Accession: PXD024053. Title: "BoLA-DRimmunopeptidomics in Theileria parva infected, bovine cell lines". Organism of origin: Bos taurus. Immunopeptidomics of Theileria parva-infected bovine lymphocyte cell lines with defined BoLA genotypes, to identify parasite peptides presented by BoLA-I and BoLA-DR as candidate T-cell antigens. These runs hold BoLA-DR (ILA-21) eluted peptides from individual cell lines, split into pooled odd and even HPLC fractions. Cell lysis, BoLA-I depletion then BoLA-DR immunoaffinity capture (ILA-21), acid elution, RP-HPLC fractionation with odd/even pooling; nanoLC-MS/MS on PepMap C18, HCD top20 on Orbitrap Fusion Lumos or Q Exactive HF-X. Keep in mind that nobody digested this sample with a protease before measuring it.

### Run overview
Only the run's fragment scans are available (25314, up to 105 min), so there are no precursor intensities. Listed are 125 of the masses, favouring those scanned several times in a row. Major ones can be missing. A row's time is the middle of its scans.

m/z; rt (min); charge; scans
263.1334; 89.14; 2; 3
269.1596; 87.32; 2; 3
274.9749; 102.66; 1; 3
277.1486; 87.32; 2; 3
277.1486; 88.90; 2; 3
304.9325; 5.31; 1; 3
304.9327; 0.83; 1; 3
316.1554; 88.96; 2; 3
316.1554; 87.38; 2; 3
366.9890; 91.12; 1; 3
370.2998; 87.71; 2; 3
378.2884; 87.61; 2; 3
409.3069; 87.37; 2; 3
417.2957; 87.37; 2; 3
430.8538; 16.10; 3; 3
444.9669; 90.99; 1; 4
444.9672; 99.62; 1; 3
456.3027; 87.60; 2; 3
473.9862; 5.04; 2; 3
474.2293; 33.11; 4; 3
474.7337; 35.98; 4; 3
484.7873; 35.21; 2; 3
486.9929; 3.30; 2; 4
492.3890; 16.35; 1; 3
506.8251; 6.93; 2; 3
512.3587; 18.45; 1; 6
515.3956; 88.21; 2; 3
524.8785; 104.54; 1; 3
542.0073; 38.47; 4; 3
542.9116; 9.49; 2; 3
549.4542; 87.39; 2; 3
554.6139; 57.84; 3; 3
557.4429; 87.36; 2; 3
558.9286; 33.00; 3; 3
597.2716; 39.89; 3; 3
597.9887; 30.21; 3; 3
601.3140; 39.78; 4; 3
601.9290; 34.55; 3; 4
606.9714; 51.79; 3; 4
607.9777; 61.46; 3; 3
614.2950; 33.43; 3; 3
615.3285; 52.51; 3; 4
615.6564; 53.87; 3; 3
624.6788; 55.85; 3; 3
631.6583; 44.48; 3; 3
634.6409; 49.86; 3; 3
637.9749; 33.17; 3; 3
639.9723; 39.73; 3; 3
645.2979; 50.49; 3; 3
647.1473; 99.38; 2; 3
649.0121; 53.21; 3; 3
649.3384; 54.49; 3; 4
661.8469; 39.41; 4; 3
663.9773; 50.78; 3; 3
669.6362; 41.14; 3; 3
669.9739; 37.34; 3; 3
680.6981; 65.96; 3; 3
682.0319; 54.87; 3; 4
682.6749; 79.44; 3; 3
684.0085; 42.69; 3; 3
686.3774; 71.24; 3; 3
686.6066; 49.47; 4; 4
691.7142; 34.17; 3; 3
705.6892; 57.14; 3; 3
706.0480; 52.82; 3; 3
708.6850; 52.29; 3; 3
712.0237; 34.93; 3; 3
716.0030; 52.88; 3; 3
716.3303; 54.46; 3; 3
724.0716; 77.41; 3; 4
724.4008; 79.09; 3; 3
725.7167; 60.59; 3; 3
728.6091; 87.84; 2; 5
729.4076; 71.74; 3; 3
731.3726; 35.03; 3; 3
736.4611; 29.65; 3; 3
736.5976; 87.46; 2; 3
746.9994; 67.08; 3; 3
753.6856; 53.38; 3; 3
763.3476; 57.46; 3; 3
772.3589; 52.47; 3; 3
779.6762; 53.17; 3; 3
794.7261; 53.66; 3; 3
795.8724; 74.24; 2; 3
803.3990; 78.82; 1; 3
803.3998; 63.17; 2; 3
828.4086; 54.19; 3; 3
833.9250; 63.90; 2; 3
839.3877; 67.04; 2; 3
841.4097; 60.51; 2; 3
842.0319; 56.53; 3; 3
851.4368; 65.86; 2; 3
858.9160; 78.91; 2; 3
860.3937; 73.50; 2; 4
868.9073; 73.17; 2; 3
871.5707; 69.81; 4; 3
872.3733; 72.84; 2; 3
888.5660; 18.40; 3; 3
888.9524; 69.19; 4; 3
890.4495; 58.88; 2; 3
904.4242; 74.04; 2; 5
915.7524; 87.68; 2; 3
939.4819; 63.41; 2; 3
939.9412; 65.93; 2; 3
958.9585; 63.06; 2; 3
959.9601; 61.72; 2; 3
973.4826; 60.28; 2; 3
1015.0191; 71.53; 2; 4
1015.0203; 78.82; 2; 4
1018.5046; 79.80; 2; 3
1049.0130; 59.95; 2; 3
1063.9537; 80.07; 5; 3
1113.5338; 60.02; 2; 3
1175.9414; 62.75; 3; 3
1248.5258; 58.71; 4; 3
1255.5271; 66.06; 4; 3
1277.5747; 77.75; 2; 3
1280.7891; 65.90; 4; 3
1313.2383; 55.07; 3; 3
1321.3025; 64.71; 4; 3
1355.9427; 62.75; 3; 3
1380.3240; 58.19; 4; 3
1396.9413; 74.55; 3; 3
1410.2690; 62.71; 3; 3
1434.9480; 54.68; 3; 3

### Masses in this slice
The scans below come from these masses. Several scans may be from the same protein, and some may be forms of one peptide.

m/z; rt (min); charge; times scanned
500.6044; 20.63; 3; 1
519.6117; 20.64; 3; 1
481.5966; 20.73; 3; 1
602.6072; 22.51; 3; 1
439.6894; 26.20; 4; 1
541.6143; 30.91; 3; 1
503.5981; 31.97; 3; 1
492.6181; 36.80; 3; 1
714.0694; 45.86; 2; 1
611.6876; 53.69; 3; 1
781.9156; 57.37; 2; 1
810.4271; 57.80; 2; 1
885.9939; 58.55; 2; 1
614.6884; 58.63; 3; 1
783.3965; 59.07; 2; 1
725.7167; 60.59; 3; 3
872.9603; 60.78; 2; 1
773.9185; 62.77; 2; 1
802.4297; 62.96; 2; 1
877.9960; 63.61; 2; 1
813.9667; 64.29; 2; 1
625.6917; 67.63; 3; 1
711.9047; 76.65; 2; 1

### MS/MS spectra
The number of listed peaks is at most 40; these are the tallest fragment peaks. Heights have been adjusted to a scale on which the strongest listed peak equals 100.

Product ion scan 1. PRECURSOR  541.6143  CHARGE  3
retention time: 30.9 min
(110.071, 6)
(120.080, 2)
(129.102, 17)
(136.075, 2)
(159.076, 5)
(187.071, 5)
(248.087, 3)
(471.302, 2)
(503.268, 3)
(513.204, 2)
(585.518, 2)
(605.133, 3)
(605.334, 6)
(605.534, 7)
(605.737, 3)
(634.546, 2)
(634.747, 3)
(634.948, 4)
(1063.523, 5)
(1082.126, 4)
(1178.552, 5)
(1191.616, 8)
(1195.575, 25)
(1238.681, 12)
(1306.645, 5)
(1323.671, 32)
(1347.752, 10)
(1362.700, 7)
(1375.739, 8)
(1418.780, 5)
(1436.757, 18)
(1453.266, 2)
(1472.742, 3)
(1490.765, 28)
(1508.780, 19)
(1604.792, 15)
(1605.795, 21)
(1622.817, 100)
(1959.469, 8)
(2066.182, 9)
Fragment assignments: [(1622.82, "precursor+"), (1323.67, "y13+"), (1490.77, "b15+"), (1195.58, "y12+"), (1436.76, "y14+"), (1238.68, "b13+"), (1347.75, "a14+"), (1375.74, "b14+"), (110.07, "H immonium"), (187.07, "b2+"), (1306.65, "y13-NH3+"), (159.08, "a2+"), (1178.55, "y12-NH3+"), (1472.74, "b15-H2O+"), (503.27, "y15+++"), (248.09, "y2+"), (513.20, "y5+")]
Plausible peptides:
* DALKADRAGVLAGHDN 0.90
Protein: Guanine nucleotide-binding protein G(I)/G(S)/G(T) subunit beta-1 (GNB1, P62871)

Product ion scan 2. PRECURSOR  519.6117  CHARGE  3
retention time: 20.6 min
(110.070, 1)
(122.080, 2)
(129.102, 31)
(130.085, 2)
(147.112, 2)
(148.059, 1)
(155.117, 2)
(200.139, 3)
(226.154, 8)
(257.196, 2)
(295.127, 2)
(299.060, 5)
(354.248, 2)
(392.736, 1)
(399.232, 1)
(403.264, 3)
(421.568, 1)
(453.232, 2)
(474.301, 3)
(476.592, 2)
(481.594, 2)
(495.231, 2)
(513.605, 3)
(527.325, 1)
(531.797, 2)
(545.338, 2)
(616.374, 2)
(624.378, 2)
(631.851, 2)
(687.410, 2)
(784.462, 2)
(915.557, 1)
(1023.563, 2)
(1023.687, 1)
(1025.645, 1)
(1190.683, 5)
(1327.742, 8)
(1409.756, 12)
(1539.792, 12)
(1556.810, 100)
Fragment assignments: [(1556.81, "precursor+"), (1409.76, "b13+"), (1327.74, "y11+"), (1190.68, "y10+"), (513.61, "precursor-H2O+++"), (295.13, "y2+"), (495.23, "b5+"), (531.80, "y9++"), (453.23, "b9++"), (631.85, "b12++"), (481.59, "y12+++"), (110.07, "H immonium"), (148.06, "y1+")]
Plausible peptides:
* GGDHKPQGKKTKFE 0.90
Protein: Nucleolin (NCL, E1B8K6)

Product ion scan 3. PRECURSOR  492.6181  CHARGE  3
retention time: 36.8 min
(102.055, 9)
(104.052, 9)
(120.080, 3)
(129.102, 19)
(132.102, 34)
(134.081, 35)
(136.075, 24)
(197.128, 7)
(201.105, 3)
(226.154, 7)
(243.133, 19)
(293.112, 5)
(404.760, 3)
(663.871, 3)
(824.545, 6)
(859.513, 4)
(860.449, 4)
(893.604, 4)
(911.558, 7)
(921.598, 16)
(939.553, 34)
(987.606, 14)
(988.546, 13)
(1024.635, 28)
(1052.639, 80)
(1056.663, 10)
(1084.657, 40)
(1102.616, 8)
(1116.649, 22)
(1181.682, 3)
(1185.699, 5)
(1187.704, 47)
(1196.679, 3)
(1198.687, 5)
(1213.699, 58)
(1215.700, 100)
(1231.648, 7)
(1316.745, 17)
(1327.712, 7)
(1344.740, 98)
Fragment assignments: [(1215.70, "b10+"), (1344.74, "b11+"), (1052.64, "b9+"), (1187.70, "a10+"), (939.55, "b8+"), (132.10, "y1+"), (1024.64, "a9+"), (136.08, "Y immonium"), (243.13, "y2-H2O+"), (1316.75, "a11+"), (104.05, "M immonium"), (102.06, "E immonium"), (1102.62, "y9-NH3+"), (1327.71, "b11-NH3+"), (226.15, "int(PK)"), (911.56, "a8+"), (293.11, "int(YE)"), (201.11, "a2+"), (663.87, "b11-H2O++")]
Plausible peptides:
* MPKKNRIAIYEL 0.85
Protein: Small ribosomal subunit protein eS10 (RPS10, Q3T0F4)

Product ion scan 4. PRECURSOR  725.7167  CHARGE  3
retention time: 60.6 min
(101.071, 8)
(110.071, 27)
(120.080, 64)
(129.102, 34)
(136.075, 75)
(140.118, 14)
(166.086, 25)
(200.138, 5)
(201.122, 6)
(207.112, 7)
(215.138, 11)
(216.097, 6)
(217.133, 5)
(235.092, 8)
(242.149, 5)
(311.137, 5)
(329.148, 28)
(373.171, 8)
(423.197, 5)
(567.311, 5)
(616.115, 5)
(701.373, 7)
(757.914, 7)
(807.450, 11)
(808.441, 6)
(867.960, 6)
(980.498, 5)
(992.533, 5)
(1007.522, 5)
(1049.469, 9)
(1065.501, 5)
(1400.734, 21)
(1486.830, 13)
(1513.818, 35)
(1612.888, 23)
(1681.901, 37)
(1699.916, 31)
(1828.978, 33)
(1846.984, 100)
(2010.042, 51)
Fragment assignments: [(1846.98, "b16+"), (136.08, "Y immonium"), (120.08, "F immonium"), (2010.04, "b17+"), (1681.90, "b15-H2O+"), (1513.82, "b13+"), (1828.98, "b16-H2O+"), (1699.92, "b15+"), (329.15, "y2+"), (166.09, "y1+"), (1612.89, "b14+"), (1400.73, "b12+"), (373.17, "b3+"), (101.07, "Q immonium"), (216.10, "int(QS)"), (311.14, "y2-H2O+"), (242.15, "int(IQ)")]
Plausible peptides:
* KDESDKKIIQSQIVSFYF 0.90
Protein: Interferon gamma (IFNG, P07353)

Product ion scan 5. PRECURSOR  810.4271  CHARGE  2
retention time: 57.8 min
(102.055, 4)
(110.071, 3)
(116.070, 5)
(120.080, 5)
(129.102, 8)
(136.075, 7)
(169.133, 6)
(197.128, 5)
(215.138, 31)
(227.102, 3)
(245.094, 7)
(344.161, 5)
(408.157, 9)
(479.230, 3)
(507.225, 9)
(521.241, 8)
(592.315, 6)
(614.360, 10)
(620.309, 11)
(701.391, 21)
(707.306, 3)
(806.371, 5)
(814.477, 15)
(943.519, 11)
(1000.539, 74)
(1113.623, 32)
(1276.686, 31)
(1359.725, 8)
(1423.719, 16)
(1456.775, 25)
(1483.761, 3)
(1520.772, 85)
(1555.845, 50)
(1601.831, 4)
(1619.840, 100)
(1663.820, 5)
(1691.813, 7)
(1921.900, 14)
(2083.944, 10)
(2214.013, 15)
Fragment assignments: [(1619.84, "precursor+"), (1520.77, "y14+"), (1000.54, "y10+"), (1113.62, "y11+"), (1276.69, "y12+"), (1456.78, "y14-CH4SO+"), (701.39, "y7+"), (1423.72, "y13+"), (814.48, "y8+"), (943.52, "y9+"), (620.31, "b5+"), (614.36, "y6+"), (507.23, "b4+"), (408.16, "int(PM(ox)Y)"), (1359.73, "y13-CH4SO+"), (521.24, "int(PM(ox)YI)"), (245.09, "int(PM(ox))"), (136.08, "Y immonium"), (592.32, "a5+"), (169.13, "a2+"), (197.13, "b2+"), (344.16, "b3+"), (806.37, "b7+"), (102.06, "E immonium"), (479.23, "a4+"), (707.31, "int(PM(ox)YIGE)")]
Plausible peptides:
* VPM(ox)YIGEISPTALRG 0.99
Protein: Solute carrier family 2, facilitated glucose transporter member 3 (SLC2A3, P58352)

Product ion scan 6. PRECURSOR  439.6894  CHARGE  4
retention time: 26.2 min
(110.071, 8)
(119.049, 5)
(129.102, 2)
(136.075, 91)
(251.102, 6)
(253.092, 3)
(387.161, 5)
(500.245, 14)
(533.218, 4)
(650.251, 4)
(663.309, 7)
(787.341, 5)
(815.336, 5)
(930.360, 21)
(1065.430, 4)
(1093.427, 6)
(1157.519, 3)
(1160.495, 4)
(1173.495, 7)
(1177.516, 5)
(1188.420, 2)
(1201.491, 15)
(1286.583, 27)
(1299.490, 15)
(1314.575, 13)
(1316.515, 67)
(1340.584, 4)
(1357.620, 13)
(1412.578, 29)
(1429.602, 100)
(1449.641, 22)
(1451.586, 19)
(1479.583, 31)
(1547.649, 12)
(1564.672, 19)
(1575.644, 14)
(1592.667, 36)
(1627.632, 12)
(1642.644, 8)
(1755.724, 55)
Fragment assignments: [(136.08, "Y immonium"), (1299.49, "y11+"), (1627.63, "y14+"), (1340.58, "b12+"), (1065.43, "y9+")]
Plausible peptides:
* KPCKCMECGNVFSFY 0.35
Protein: Zinc finger protein 529 (ZNF260, A0AAA9RSL8), if the peptide is right

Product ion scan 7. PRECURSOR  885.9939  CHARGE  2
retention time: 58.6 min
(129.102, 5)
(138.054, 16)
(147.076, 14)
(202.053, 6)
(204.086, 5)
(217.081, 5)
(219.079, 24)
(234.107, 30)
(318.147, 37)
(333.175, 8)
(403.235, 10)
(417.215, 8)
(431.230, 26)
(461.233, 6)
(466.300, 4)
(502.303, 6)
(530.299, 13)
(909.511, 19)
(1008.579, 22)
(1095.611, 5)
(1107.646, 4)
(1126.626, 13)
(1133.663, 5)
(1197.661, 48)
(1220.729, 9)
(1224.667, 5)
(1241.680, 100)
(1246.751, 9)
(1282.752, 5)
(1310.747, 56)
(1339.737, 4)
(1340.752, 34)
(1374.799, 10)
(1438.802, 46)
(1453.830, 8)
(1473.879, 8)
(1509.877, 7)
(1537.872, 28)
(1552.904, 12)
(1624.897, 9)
Fragment assignments: [(1241.68, "y11+"), (1310.75, "b12+"), (1197.66, "b11+"), (1438.80, "b13+"), (318.15, "b3+"), (1340.75, "y12+"), (234.11, "y2+"), (1537.87, "b14+"), (431.23, "b4+"), (219.08, "b2+"), (147.08, "y1+"), (530.30, "b5+"), (1126.63, "b10+"), (1552.90, "y14+"), (1374.80, "b13-CH4SO+"), (403.24, "a4+"), (1246.75, "b12-CH4SO+"), (1624.90, "b15+"), (1453.83, "y13+"), (1473.88, "b14-CH4SO+"), (333.18, "y3+"), (1509.88, "a14+"), (461.23, "y4+"), (502.30, "a5+"), (217.08, "y2-NH3+"), (1133.66, "b11-CH4SO+"), (1282.75, "a12+"), (466.30, "b5-CH4SO+")]
Plausible peptides:
* AM(ox)VIVPTRELALQVSQ 0.99
Protein: Probable ATP-dependent RNA helicase DDX6 (DDX6, E1BDM8)

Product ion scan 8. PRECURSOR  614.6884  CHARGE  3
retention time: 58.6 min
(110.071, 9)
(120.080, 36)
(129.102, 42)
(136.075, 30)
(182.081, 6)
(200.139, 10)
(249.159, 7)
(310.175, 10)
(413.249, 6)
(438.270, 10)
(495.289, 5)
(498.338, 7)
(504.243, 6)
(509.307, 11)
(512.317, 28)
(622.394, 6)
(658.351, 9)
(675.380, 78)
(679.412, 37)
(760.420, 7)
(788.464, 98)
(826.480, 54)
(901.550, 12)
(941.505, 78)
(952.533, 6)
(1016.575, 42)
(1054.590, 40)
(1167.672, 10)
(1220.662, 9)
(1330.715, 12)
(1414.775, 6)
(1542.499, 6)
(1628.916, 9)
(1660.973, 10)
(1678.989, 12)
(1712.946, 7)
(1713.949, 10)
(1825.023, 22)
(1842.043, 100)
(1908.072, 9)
Fragment assignments: [(1842.04, "precursor+"), (788.46, "b7+"), (675.38, "b6+"), (941.51, "y8+"), (826.48, "y7+"), (1016.58, "b9+"), (1054.59, "y9+"), (679.41, "y6+"), (120.08, "F immonium"), (136.08, "Y immonium"), (512.32, "b5+"), (901.55, "b8+"), (509.31, "y4+"), (310.18, "y2+"), (1167.67, "y10+"), (1660.97, "b15+"), (438.27, "y3+"), (200.14, "int(AK)"), (1713.95, "y15+"), (1220.66, "b11+"), (658.35, "b6-NH3+"), (182.08, "y1+"), (413.25, "b4+"), (622.39, "y5+"), (495.29, "b5-NH3+")]
Plausible peptides:
* KGNLVYIIDFGLAKKY 0.99
Protein: Casein kinase I isoform delta (CSNK1D, P35508)

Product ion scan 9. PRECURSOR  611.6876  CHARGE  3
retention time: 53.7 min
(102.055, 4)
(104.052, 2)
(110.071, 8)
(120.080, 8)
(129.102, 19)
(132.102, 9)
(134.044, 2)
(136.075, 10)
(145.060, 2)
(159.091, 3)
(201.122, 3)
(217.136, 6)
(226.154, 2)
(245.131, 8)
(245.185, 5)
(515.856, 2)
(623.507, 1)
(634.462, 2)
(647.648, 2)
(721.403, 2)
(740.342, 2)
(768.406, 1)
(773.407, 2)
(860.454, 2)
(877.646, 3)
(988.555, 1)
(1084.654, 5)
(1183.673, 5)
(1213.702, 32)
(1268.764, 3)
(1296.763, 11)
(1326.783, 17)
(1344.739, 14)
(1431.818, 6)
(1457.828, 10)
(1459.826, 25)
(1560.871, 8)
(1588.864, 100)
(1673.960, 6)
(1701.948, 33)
Against scan 3, this peptide measures about 357.21 Da heavier. Shared peaks include that scan's y1+. Shifted by that mass: that scan's b8+ to 1296.76 (b11+ here), b11+ to 1701.95 (b14+ here).
Fragment assignments: [(1588.86, "b13+"), (1701.95, "b14+"), (1459.83, "b12+"), (1296.76, "b11+"), (136.08, "Y immonium"), (132.10, "y1+"), (245.13, "b2+"), (1560.87, "a13+"), (217.14, "a2+"), (1673.96, "a14+"), (1431.82, "a12+"), (245.19, "y2+"), (1183.67, "b10+"), (102.06, "E immonium"), (1268.76, "a11+"), (104.05, "M immonium"), (226.15, "int(PK)"), (721.40, "y6+")]
Plausible peptides:
* MLMPKKNRIAIYELL 0.99
Protein: Small ribosomal subunit protein eS10 (RPS10, Q3T0F4)

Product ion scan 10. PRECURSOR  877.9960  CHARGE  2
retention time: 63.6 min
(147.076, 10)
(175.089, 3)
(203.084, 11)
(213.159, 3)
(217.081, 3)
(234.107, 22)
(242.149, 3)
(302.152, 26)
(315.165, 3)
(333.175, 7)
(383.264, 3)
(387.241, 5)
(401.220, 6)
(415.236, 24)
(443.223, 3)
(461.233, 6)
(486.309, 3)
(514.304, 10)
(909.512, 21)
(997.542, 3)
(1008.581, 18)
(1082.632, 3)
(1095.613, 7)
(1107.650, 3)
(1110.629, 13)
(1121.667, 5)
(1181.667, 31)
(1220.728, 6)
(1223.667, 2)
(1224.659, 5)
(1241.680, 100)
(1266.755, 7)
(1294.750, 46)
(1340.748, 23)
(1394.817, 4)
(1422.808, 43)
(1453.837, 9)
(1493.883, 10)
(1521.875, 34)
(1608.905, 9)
Compared with scan 7, this peptide measures about 16.00 Da lighter. Recurring here: scan 7's y1+, y2+, y3+, y4+, y11+, y12+ and y13+. Shifted by that mass: scan 7's b2+ to 203.08, b3+ to 302.15, b4+ to 415.24, b5+ to 514.30, b10+ to 1110.63.
Fragment assignments: [(1241.68, "y11+"), (1294.75, "b12+"), (1422.81, "b13+"), (1521.88, "b14+"), (1181.67, "b11+"), (302.15, "b3+"), (415.24, "b4+"), (1340.75, "y12+"), (234.11, "y2+"), (1110.63, "b10+"), (203.08, "b2+"), (147.08, "y1+"), (1493.88, "a14+"), (514.30, "b5+"), (1608.91, "b15+"), (1453.84, "y13+"), (333.18, "y3+"), (1266.76, "a12+"), (461.23, "y4+"), (387.24, "a4+"), (1224.66, "y11-NH3+"), (1394.82, "a13+"), (217.08, "y2-NH3+"), (486.31, "a5+"), (1082.63, "a10+"), (997.54, "b9+"), (175.09, "a2+"), (315.17, "y3-H2O+"), (242.15, "int(LQ)"), (213.16, "int(VI)"), (443.22, "y4-H2O+"), (1223.67, "y11-H2O+")]
Plausible peptides:
* AMVIVPTRELALQVSQ 0.99
Protein: Probable ATP-dependent RNA helicase DDX6 (DDX6, E1BDM8)

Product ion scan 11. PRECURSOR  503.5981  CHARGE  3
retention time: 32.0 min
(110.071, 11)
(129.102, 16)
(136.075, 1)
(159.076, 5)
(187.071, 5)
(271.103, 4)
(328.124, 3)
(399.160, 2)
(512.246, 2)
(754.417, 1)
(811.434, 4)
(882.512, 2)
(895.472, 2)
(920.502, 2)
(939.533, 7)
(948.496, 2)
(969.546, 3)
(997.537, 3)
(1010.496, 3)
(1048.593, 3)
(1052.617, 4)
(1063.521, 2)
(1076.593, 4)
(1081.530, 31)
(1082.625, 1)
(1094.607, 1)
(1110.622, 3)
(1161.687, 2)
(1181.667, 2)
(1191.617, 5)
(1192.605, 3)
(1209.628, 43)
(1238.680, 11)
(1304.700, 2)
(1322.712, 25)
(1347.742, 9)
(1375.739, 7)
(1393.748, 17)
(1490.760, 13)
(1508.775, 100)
Compared with scan 1, this peptide measures about 114.05 Da lighter. The peaks in common include that scan's b2+, b13+ and b14+. Moved by the same mass: that scan's y5+ to 399.16 (y4+ here), y12+ to 1081.53 (y11+ here), y13+ to 1209.63 (y12+ here), y14+ to 1322.71 (y13+ here).
Fragment assignments: [(1508.78, "precursor+"), (1209.63, "y12+"), (1081.53, "y11+"), (1322.71, "y13+"), (1393.75, "y14+"), (1238.68, "b13+"), (110.07, "H immonium"), (1347.74, "a14+"), (1375.74, "b14+"), (1191.62, "y12-H2O+"), (187.07, "b2+"), (159.08, "a2+"), (271.10, "y2+"), (997.54, "b10+"), (1110.62, "b11+"), (1192.61, "y12-NH3+"), (1010.50, "y10+"), (328.12, "y3+"), (969.55, "a10+"), (1063.52, "y11-H2O+"), (895.47, "y9+"), (1181.67, "b12+"), (512.25, "y5+"), (1304.70, "y13-H2O+"), (399.16, "y4+"), (1082.63, "a11+")]
Plausible peptides:
* DALKADRAGVLAGHD 0.99
Protein: Guanine nucleotide-binding protein G(I)/G(S)/G(T) subunit beta-1 (GNB1, P62871)

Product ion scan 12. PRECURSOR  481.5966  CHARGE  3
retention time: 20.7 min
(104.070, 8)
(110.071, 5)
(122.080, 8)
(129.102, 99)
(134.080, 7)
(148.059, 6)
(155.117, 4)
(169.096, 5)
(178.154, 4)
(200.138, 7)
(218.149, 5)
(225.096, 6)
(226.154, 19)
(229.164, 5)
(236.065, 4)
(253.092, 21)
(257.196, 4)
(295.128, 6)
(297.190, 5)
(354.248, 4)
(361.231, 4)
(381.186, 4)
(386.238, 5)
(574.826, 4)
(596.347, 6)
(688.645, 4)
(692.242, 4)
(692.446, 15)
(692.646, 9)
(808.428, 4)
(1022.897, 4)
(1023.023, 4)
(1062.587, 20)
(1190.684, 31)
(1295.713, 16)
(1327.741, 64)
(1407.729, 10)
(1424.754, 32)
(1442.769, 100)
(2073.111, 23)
Relative to scan 2, the neutral mass is about 114.05 Da lighter. Recurring here: that scan's y1+, y2+, y10+ and y11+. Moved by the same mass, divided by the ion's charge: that scan's b5+ to 381.19 (b3+ here), b12++ to 574.83 (b10++ here), b13+ to 1295.71 (b11+ here).
Fragment assignments: [(1442.77, "precursor+"), (1327.74, "y11+"), (1190.68, "y10+"), (253.09, "b2+"), (1062.59, "y9+"), (1295.71, "b11+"), (295.13, "y2+"), (148.06, "y1+"), (225.10, "a2+"), (110.07, "H immonium"), (574.83, "b10++"), (381.19, "b3+")]
Plausible peptides:
* DHKPQGKKTKFE 0.90
Protein: Nucleolin (NCL, E1B8K6)

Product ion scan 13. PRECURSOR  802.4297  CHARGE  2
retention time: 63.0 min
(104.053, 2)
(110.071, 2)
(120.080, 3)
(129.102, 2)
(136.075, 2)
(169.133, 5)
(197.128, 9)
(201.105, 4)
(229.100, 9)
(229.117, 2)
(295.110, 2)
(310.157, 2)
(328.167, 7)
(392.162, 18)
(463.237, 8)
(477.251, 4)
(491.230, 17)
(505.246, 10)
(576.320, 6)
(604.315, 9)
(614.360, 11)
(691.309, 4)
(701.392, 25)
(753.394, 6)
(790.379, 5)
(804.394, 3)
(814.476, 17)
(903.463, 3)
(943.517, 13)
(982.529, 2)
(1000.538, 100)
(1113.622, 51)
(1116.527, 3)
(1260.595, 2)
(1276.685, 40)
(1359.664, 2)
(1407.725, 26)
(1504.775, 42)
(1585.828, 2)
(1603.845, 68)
Compared with scan 5, the neutral mass is about 15.99 Da lighter. Recurring here: that scan's b2+, y6+, y7+, y8+, y9+, y10+, y11+ and y12+. Shifted by that mass: that scan's b3+ to 328.17, b4+ to 491.23, b5+ to 604.32, b7+ to 790.38, y13+ to 1407.73.
Fragment assignments: [(1000.54, "y10+"), (1603.85, "precursor+"), (1113.62, "y11+"), (1504.78, "y14+"), (1276.69, "y12+"), (1407.73, "y13+"), (701.39, "y7+"), (392.16, "int(PMY)"), (814.48, "y8+"), (491.23, "b4+"), (943.52, "y9+"), (614.36, "y6+"), (505.25, "int(PMYI)"), (229.10, "int(PM)"), (197.13, "b2+"), (604.32, "b5+"), (463.24, "a4+"), (328.17, "b3+"), (576.32, "a5+"), (169.13, "a2+"), (790.38, "b7+"), (691.31, "int(PMYIGE)"), (201.11, "int(PM-CO)"), (903.46, "b8+"), (310.16, "b3-H2O+"), (104.05, "M immonium"), (982.53, "y10-H2O+"), (295.11, "int(MY)"), (136.08, "Y immonium")]
Plausible peptides:
* VPMYIGEISPTALRG 0.99
Protein: Solute carrier family 2, facilitated glucose transporter member 3 (SLC2A3, P58352)

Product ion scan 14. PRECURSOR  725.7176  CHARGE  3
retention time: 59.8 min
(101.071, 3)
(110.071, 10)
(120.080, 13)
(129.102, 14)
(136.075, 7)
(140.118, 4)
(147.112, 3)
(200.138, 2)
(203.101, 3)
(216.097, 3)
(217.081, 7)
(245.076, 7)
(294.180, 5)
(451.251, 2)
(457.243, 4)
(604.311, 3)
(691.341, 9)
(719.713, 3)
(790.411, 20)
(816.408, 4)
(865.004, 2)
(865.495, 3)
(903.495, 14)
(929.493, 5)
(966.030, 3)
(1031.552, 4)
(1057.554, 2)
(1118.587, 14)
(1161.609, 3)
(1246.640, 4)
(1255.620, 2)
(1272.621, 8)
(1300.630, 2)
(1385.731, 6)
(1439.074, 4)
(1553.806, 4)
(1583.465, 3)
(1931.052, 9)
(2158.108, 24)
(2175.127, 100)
Fragment assignments: [(2175.13, "precursor+"), (790.41, "y6+"), (903.50, "y7+"), (1118.59, "y9+"), (129.10, "y1-H2O+"), (120.08, "F immonium"), (1931.05, "y16+"), (691.34, "y5+"), (136.08, "Y immonium"), (217.08, "a2+"), (245.08, "b2+"), (1385.73, "b12+"), (929.49, "b8+"), (294.18, "y2+"), (1031.55, "y8+"), (816.41, "b7+"), (1246.64, "y10+"), (1553.81, "b14-H2O+"), (457.24, "y3+"), (101.07, "Q immonium"), (147.11, "y1+"), (604.31, "y4+"), (216.10, "int(QS)"), (719.71, "precursor-H2O+++"), (966.03, "y16++"), (1057.55, "b9+"), (865.00, "y14++"), (1255.62, "b11-NH3+")]
Plausible peptides:
* DESDKKIIQSQIVSFYFK 0.99
Protein: Interferon gamma (IFNG, P07353)

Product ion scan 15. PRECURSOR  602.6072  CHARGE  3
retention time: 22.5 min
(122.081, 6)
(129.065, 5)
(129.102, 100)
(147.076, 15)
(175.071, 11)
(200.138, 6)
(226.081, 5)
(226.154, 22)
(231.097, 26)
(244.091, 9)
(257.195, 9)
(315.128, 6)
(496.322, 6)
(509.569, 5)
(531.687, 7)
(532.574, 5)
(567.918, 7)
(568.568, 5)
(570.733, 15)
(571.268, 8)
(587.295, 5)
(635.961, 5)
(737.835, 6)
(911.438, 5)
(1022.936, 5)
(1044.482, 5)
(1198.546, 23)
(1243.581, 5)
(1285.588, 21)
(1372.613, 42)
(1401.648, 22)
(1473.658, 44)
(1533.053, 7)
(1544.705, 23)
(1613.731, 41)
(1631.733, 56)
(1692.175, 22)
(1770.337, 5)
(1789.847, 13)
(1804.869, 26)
Fragment assignments: [(1631.73, "y16+"), (1473.66, "y14+"), (1372.61, "y13+"), (1613.73, "y16-H2O+"), (231.10, "y2+"), (1544.71, "y15+"), (1198.55, "y11+"), (1285.59, "y12+"), (147.08, "a2+"), (175.07, "b2+"), (244.09, "b3-H2O+"), (257.20, "int(KK)"), (571.27, "y10++"), (315.13, "b4-H2O+"), (1044.48, "y9+")]
Plausible peptides:
* SSSATSSGPPSEKKEDPD 0.99
Protein: Protein FAM210A (FAM210A, Q05B67)

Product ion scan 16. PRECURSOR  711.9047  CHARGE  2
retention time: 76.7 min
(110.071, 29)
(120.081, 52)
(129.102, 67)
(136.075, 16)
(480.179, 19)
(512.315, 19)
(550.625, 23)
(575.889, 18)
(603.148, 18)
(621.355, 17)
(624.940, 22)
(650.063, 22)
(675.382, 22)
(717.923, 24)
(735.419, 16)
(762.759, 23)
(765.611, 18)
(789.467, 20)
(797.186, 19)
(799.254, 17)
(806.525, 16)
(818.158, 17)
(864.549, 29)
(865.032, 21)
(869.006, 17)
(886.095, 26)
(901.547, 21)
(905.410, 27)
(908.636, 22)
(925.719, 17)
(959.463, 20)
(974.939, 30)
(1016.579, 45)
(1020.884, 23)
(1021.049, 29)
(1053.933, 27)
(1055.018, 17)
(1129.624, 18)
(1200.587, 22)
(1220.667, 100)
Against scan 8, this peptide measures about 419.25 Da lighter. Shared peaks include that scan's b5+, b6+, b8+, b9+ and b11+.
Fragment assignments: [(1220.67, "b11+"), (120.08, "F immonium"), (1016.58, "b9+"), (675.38, "b6+"), (901.55, "b8+"), (512.32, "b5+"), (136.08, "Y immonium")]
Plausible peptides:
* KGNLVYIIDFGLA 0.90
Protein: Casein kinase I isoform delta (CSNK1D, P35508)

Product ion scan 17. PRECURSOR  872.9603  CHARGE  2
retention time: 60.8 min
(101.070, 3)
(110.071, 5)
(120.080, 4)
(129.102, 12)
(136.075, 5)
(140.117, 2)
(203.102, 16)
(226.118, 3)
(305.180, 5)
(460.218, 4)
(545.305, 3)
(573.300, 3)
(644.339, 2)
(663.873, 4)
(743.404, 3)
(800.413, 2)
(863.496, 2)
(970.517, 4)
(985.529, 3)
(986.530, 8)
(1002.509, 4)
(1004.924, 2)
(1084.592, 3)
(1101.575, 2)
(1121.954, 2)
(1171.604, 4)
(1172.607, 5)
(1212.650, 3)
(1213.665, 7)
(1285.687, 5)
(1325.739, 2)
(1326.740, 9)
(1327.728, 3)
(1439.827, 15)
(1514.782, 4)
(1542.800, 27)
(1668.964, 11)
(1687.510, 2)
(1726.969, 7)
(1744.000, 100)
Fragment assignments: [(1542.80, "b14+"), (203.10, "y2+"), (1285.69, "y12+"), (1172.61, "y11+"), (136.08, "Y immonium"), (460.22, "b4+"), (1002.51, "y9+"), (573.30, "b5+"), (101.07, "Q immonium"), (545.31, "a5+"), (743.40, "b7+"), (1101.58, "y10+"), (644.34, "b6+")]
Plausible peptides:
* APQYLAVEKSLNLDPS 0.90
Protein: 3-ketoacyl-CoA thiolase, mitochondrial (ACAA2, Q3T0R7)
Likely also present: RGTIEILSDVQLIKTG/2 at m/z 872.00, with y3+ 305.18, b9+ 985.53, b10+ 1084.59, b11+ 1212.65, b12+ 1325.74

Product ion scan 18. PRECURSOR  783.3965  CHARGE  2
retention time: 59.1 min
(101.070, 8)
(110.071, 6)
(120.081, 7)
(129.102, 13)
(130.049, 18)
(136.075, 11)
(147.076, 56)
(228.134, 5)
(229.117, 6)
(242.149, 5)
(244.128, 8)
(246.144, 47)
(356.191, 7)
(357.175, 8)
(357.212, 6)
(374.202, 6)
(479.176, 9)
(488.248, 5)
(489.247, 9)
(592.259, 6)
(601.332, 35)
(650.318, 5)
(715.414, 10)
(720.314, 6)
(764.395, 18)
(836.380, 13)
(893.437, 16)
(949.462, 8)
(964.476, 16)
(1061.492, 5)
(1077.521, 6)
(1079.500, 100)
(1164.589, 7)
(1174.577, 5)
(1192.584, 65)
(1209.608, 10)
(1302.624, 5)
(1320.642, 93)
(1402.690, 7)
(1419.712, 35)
Fragment assignments: [(1079.50, "b9+"), (1320.64, "b11+"), (1192.58, "b10+"), (147.08, "y1+"), (246.14, "y2+"), (1419.71, "b12+"), (601.33, "b5+"), (764.40, "b6+"), (130.05, "y1-NH3+"), (964.48, "b8+"), (893.44, "b7+"), (136.08, "Y immonium"), (479.18, "int(YEAD)"), (357.18, "y3-NH3+"), (101.07, "Q immonium"), (244.13, "b2+"), (1402.69, "b12-NH3+"), (120.08, "F immonium"), (356.19, "y3-H2O+"), (1164.59, "a10+"), (374.20, "y3+"), (229.12, "y2-NH3+"), (1302.62, "b11-H2O+"), (488.25, "b4+"), (1174.58, "b10-H2O+"), (242.15, "int(IQ)"), (650.32, "int(PFIYE)"), (1061.49, "b9-H2O+"), (228.13, "y2-H2O+")]
Plausible peptides:
* KDPFIYEADIQVQ 0.99
Protein: Protein zwilch homolog (ZWILCH, A6QM04)

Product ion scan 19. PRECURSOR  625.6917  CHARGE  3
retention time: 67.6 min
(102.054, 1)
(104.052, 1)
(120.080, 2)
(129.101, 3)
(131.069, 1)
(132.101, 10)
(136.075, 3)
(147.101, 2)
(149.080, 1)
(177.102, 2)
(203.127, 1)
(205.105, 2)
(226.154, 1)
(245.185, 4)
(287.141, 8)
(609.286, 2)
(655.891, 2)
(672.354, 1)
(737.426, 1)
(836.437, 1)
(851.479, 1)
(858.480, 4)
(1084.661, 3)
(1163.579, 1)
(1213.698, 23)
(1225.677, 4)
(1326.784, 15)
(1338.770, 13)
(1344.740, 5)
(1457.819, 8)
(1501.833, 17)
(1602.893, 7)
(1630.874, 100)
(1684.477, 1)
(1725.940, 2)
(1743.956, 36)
Relative to scan 9, this peptide measures about 42.01 Da heavier. Recurring here: scan 9's y1+ and y2+. Shifted by that mass: that scan's b2+ to 287.14, b10+ to 1225.68, b11+ to 1338.77, b12+ to 1501.83, b13+ to 1630.87.
Fragment assignments: [(1630.87, "b13+"), (1743.96, "b14+"), (1501.83, "b12+"), (1338.77, "b11+"), (132.10, "y1+"), (287.14, "b2+"), (245.19, "y2+"), (1225.68, "b10+"), (136.08, "Y immonium"), (1725.94, "b14-H2O+"), (102.05, "E immonium"), (104.05, "M immonium"), (226.15, "int(PK)")]
Plausible peptides:
* (ac)-MLMPKKNRIAIYELL 0.90
Protein: Small ribosomal subunit protein eS10 (RPS10, Q3T0F4)

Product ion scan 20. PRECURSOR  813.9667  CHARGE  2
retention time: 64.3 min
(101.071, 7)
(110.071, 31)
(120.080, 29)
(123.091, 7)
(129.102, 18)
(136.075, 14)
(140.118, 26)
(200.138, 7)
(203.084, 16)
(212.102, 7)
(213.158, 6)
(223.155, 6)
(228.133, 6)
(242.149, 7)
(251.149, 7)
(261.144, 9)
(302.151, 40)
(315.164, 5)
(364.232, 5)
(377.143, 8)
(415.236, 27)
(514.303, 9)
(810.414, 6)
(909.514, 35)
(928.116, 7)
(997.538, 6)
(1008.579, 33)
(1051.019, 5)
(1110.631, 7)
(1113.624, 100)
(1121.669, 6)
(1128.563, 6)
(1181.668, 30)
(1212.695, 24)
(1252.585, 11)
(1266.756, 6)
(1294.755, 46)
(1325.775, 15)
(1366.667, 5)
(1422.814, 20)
Compared with scan 10, this peptide measures about 128.06 Da lighter. Shared peaks include scan 10's b3+, b4+, b5+, b9+, b10+, b11+, b12+ and b13+. Moved by the same mass: scan 10's y11+ to 1113.62 (y10+ here), y12+ to 1212.70 (y11+ here), y13+ to 1325.78 (y12+ here).
Fragment assignments: [(1113.62, "y10+"), (1294.76, "b12+"), (302.15, "b3+"), (1181.67, "b11+"), (415.24, "b4+"), (1212.70, "y11+"), (1422.81, "b13+"), (203.08, "b2+"), (1325.78, "y12+"), (514.30, "b5+"), (101.07, "Q immonium"), (200.14, "int(QV-CO)"), (1110.63, "b10+"), (242.15, "int(LQ)"), (1266.76, "a12+"), (213.16, "int(VI)"), (228.13, "int(QV)"), (997.54, "b9+"), (315.16, "y3-H2O+")]
Plausible peptides:
* AMVIVPTRELALQVS 0.99
Protein: Probable ATP-dependent RNA helicase DDX6 (DDX6, E1BDM8)

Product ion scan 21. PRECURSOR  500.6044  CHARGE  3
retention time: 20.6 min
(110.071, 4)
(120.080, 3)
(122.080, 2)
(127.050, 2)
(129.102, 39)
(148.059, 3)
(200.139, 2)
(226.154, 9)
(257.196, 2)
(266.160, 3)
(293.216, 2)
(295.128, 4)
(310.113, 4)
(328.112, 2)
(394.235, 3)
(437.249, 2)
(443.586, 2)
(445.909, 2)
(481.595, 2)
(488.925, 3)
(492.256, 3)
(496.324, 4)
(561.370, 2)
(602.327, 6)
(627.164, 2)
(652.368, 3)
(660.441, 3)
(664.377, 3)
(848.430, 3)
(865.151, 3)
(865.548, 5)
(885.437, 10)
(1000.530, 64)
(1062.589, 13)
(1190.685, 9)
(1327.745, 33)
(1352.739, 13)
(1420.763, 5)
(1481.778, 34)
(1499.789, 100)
Compared with scan 2, the neutral mass is about 57.02 Da lighter. The peaks in common include scan 2's y1+, y2+, y10+, y11+ and y12+++. Moved by the same mass: that scan's b13+ to 1352.74 (b12+ here).
Fragment assignments: [(1499.79, "precursor+"), (1327.75, "y11+"), (1062.59, "y9+"), (1352.74, "b12+"), (1190.69, "y10+"), (310.11, "b3+"), (295.13, "y2+"), (110.07, "H immonium"), (148.06, "y1+"), (120.08, "F immonium"), (652.37, "y5+"), (848.43, "b8+"), (664.38, "y11++"), (481.60, "y12+++")]
Plausible peptides:
* GDHKPQGKKTKFE 0.99
Protein: Nucleolin (NCL, E1B8K6)

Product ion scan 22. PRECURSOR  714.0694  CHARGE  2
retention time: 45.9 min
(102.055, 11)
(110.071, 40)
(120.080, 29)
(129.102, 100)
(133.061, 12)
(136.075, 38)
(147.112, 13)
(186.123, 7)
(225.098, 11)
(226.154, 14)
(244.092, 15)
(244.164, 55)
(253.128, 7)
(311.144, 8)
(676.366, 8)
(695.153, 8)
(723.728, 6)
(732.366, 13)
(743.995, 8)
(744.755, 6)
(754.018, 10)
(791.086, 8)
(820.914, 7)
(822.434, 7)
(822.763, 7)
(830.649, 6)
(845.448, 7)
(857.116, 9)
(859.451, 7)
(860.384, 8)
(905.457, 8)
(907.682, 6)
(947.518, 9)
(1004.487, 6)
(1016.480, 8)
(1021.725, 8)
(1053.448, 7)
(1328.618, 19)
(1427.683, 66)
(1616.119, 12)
Fragment assignments: no assignments
Plausible peptides: unidentified

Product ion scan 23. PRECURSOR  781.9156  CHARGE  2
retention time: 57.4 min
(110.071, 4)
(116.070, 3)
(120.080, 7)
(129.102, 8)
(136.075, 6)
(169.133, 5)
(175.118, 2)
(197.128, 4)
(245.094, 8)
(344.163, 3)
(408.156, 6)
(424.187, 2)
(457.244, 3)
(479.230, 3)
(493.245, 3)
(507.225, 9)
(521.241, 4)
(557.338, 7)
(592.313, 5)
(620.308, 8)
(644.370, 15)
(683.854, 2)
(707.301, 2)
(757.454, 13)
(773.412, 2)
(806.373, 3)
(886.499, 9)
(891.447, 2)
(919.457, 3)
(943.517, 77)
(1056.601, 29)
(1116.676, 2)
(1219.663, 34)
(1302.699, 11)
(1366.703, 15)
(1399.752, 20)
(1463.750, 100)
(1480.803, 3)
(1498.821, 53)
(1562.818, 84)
Relative to scan 5, the neutral mass is about 57.02 Da lighter. The peaks in common include that scan's b2+, b3+, b4+, b5+ and b7+. Shifted by that mass: that scan's y6+ to 557.34 (y5+ here), y7+ to 644.37 (y6+ here), y8+ to 757.45 (y7+ here), y9+ to 886.50 (y8+ here), y10+ to 943.52 (y9+ here).
Fragment assignments: [(1463.75, "y13+"), (1562.82, "precursor+"), (943.52, "y9+"), (1219.66, "y11+"), (1056.60, "y10+"), (1399.75, "y13-CH4SO+"), (644.37, "y6+"), (1366.70, "y12+"), (757.45, "y7+"), (1302.70, "y12-CH4SO+"), (886.50, "y8+"), (507.23, "b4+"), (620.31, "b5+"), (245.09, "int(PM(ox))"), (557.34, "y5+"), (136.08, "Y immonium"), (408.16, "int(PM(ox)Y)"), (592.31, "a5+"), (169.13, "a2+"), (521.24, "int(PM(ox)YI)"), (197.13, "b2+"), (479.23, "a4+"), (344.16, "b3+"), (806.37, "b7+"), (919.46, "b8+"), (424.19, "int(M(ox)YI)"), (707.30, "int(PM(ox)YIGE)"), (175.12, "y1+"), (683.85, "y12++")]
Plausible peptides:
* VPM(ox)YIGEISPTALR 0.99
Protein: Solute carrier family 2, facilitated glucose transporter member 3 (SLC2A3, P58352)

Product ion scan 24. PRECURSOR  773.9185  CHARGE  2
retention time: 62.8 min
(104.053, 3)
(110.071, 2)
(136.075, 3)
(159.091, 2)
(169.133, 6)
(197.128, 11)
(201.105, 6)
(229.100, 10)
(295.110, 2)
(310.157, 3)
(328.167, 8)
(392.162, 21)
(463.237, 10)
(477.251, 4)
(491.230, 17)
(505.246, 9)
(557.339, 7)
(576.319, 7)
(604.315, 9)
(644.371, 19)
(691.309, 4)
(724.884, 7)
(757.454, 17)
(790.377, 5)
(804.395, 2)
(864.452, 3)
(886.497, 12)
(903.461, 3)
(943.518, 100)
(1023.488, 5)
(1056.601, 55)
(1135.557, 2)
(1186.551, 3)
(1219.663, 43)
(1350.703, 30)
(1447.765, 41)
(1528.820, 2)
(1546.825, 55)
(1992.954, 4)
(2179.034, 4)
Relative to scan 23, this peptide measures about 15.99 Da lighter. Recurring here: that scan's b2+, y5+, y6+, y7+, y8+, y9+, y10+ and y11+. Moved by the same mass: scan 23's b3+ to 328.17, b4+ to 491.23, b5+ to 604.32, b7+ to 790.38, b8+ to 903.46.
Fragment assignments: [(943.52, "y9+"), (1546.83, "precursor+"), (1056.60, "y10+"), (1219.66, "y11+"), (1447.77, "y13+"), (1350.70, "y12+"), (392.16, "int(PMY)"), (644.37, "y6+"), (757.45, "y7+"), (491.23, "b4+"), (886.50, "y8+"), (197.13, "b2+"), (229.10, "int(PM)"), (463.24, "a4+"), (505.25, "int(PMYI)"), (604.32, "b5+"), (328.17, "b3+"), (557.34, "y5+"), (576.32, "a5+"), (169.13, "a2+"), (201.11, "int(PM-CO)"), (790.38, "b7+"), (691.31, "int(PMYIGE)"), (136.08, "Y immonium"), (903.46, "b8+"), (104.05, "M immonium"), (310.16, "b3-H2O+"), (295.11, "int(MY)")]
Plausible peptides:
* VPMYIGEISPTALR 0.99
Protein: Solute carrier family 2, facilitated glucose transporter member 3 (SLC2A3, P58352)

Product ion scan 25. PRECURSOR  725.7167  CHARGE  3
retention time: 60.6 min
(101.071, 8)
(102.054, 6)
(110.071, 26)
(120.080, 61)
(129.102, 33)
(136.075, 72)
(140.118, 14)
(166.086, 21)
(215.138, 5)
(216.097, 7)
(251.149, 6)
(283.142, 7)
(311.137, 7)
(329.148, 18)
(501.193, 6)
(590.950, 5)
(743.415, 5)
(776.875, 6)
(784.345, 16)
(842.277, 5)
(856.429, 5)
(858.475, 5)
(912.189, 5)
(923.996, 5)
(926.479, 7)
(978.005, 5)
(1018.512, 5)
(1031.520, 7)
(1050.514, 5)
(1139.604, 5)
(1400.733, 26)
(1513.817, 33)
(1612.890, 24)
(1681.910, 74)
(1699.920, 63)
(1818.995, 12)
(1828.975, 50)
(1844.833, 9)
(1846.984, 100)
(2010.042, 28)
The same precursor as scan 4 and at about the same time. Shared peaks include scan 4's b12+, b13+, b14+, b15+, b16+, b17+, y1+ and y2+.
Fragment assignments: [(1846.98, "b16+"), (1681.91, "b15-H2O+"), (136.08, "Y immonium"), (1699.92, "b15+"), (120.08, "F immonium"), (1828.98, "b16-H2O+"), (1513.82, "b13+"), (2010.04, "b17+"), (1400.73, "b12+"), (1612.89, "b14+"), (166.09, "y1+"), (329.15, "y2+"), (1819.00, "a16+"), (101.07, "Q immonium"), (311.14, "y2-H2O+"), (216.10, "int(QS)"), (102.05, "E immonium"), (924.00, "b16++"), (858.48, "y14++")]
Plausible peptides:
* KDESDKKIIQSQIVSFYF 0.90
Protein: Interferon gamma (IFNG, P07353)

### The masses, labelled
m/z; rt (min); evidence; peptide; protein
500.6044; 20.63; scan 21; GDHKPQGKKTKFE; NCL
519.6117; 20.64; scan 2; GGDHKPQGKKTKFE; NCL
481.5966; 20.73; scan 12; DHKPQGKKTKFE; NCL
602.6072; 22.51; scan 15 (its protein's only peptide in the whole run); SSSATSSGPPSEKKEDPD; FAM210A (rests on one peptide)
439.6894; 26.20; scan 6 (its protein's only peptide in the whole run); KPCKCMECGNVFSFY (only a guess); ZNF260, if the peptide is right (rests on one peptide)
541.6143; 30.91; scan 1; DALKADRAGVLAGHDN; GNB1
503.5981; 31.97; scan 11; DALKADRAGVLAGHD; GNB1
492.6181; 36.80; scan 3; MPKKNRIAIYEL; RPS10
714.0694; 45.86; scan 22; unassigned; -
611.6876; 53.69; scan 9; MLMPKKNRIAIYELL; RPS10
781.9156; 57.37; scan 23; VPM(ox)YIGEISPTALR; SLC2A3
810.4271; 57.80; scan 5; VPM(ox)YIGEISPTALRG; SLC2A3
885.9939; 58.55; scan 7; AM(ox)VIVPTRELALQVSQ; DDX6
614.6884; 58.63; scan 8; KGNLVYIIDFGLAKKY; CSNK1D
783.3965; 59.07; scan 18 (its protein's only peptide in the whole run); KDPFIYEADIQVQ; ZWILCH (rests on one peptide)
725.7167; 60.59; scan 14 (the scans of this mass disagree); DESDKKIIQSQIVSFYFK; IFNG
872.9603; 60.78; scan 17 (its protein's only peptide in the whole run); APQYLAVEKSLNLDPS; ACAA2 (rests on one peptide)
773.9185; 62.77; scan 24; VPMYIGEISPTALR; SLC2A3
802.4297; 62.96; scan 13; VPMYIGEISPTALRG; SLC2A3
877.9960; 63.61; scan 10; AMVIVPTRELALQVSQ; DDX6
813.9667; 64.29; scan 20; AMVIVPTRELALQVS; DDX6
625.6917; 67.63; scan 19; (ac)-MLMPKKNRIAIYELL; RPS10
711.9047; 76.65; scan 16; KGNLVYIIDFGLA; CSNK1D

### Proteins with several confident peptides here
- Scans 1 and 11: 2 peptides of Guanine nucleotide-binding protein G(I)/G(S)/G(T) subunit beta-1 (GNB1, P62871). These scans cover residues 298-313 of its 340 residues.
- Scans 2, 12 and 21: 3 peptides of Nucleolin (NCL, E1B8K6). These scans cover residues 697-710 of its 710 residues.
- Scans 3, 9 and 19: 2 peptides of Small ribosomal subunit protein eS10 (RPS10, Q3T0F4). These scans cover residues 1-15 of its 165 residues.
- Scans 4, 14 and 25: 2 peptides of Interferon gamma (IFNG, P07353). These scans cover residues 60-78 of its 166 residues.
- Scans 5, 13, 23 and 24: 2 peptides of Solute carrier family 2, facilitated glucose transporter member 3 (SLC2A3, P58352). These scans cover residues 138-152 of its 494 residues.
- Scans 7, 10 and 20: 2 peptides of Probable ATP-dependent RNA helicase DDX6 (DDX6, E1BDM8). These scans cover residues 167-182 of its 483 residues.
- Scans 8 and 16: 2 peptides of Casein kinase I isoform delta (CSNK1D, P35508). These scans cover residues 141-156 of its 415 residues.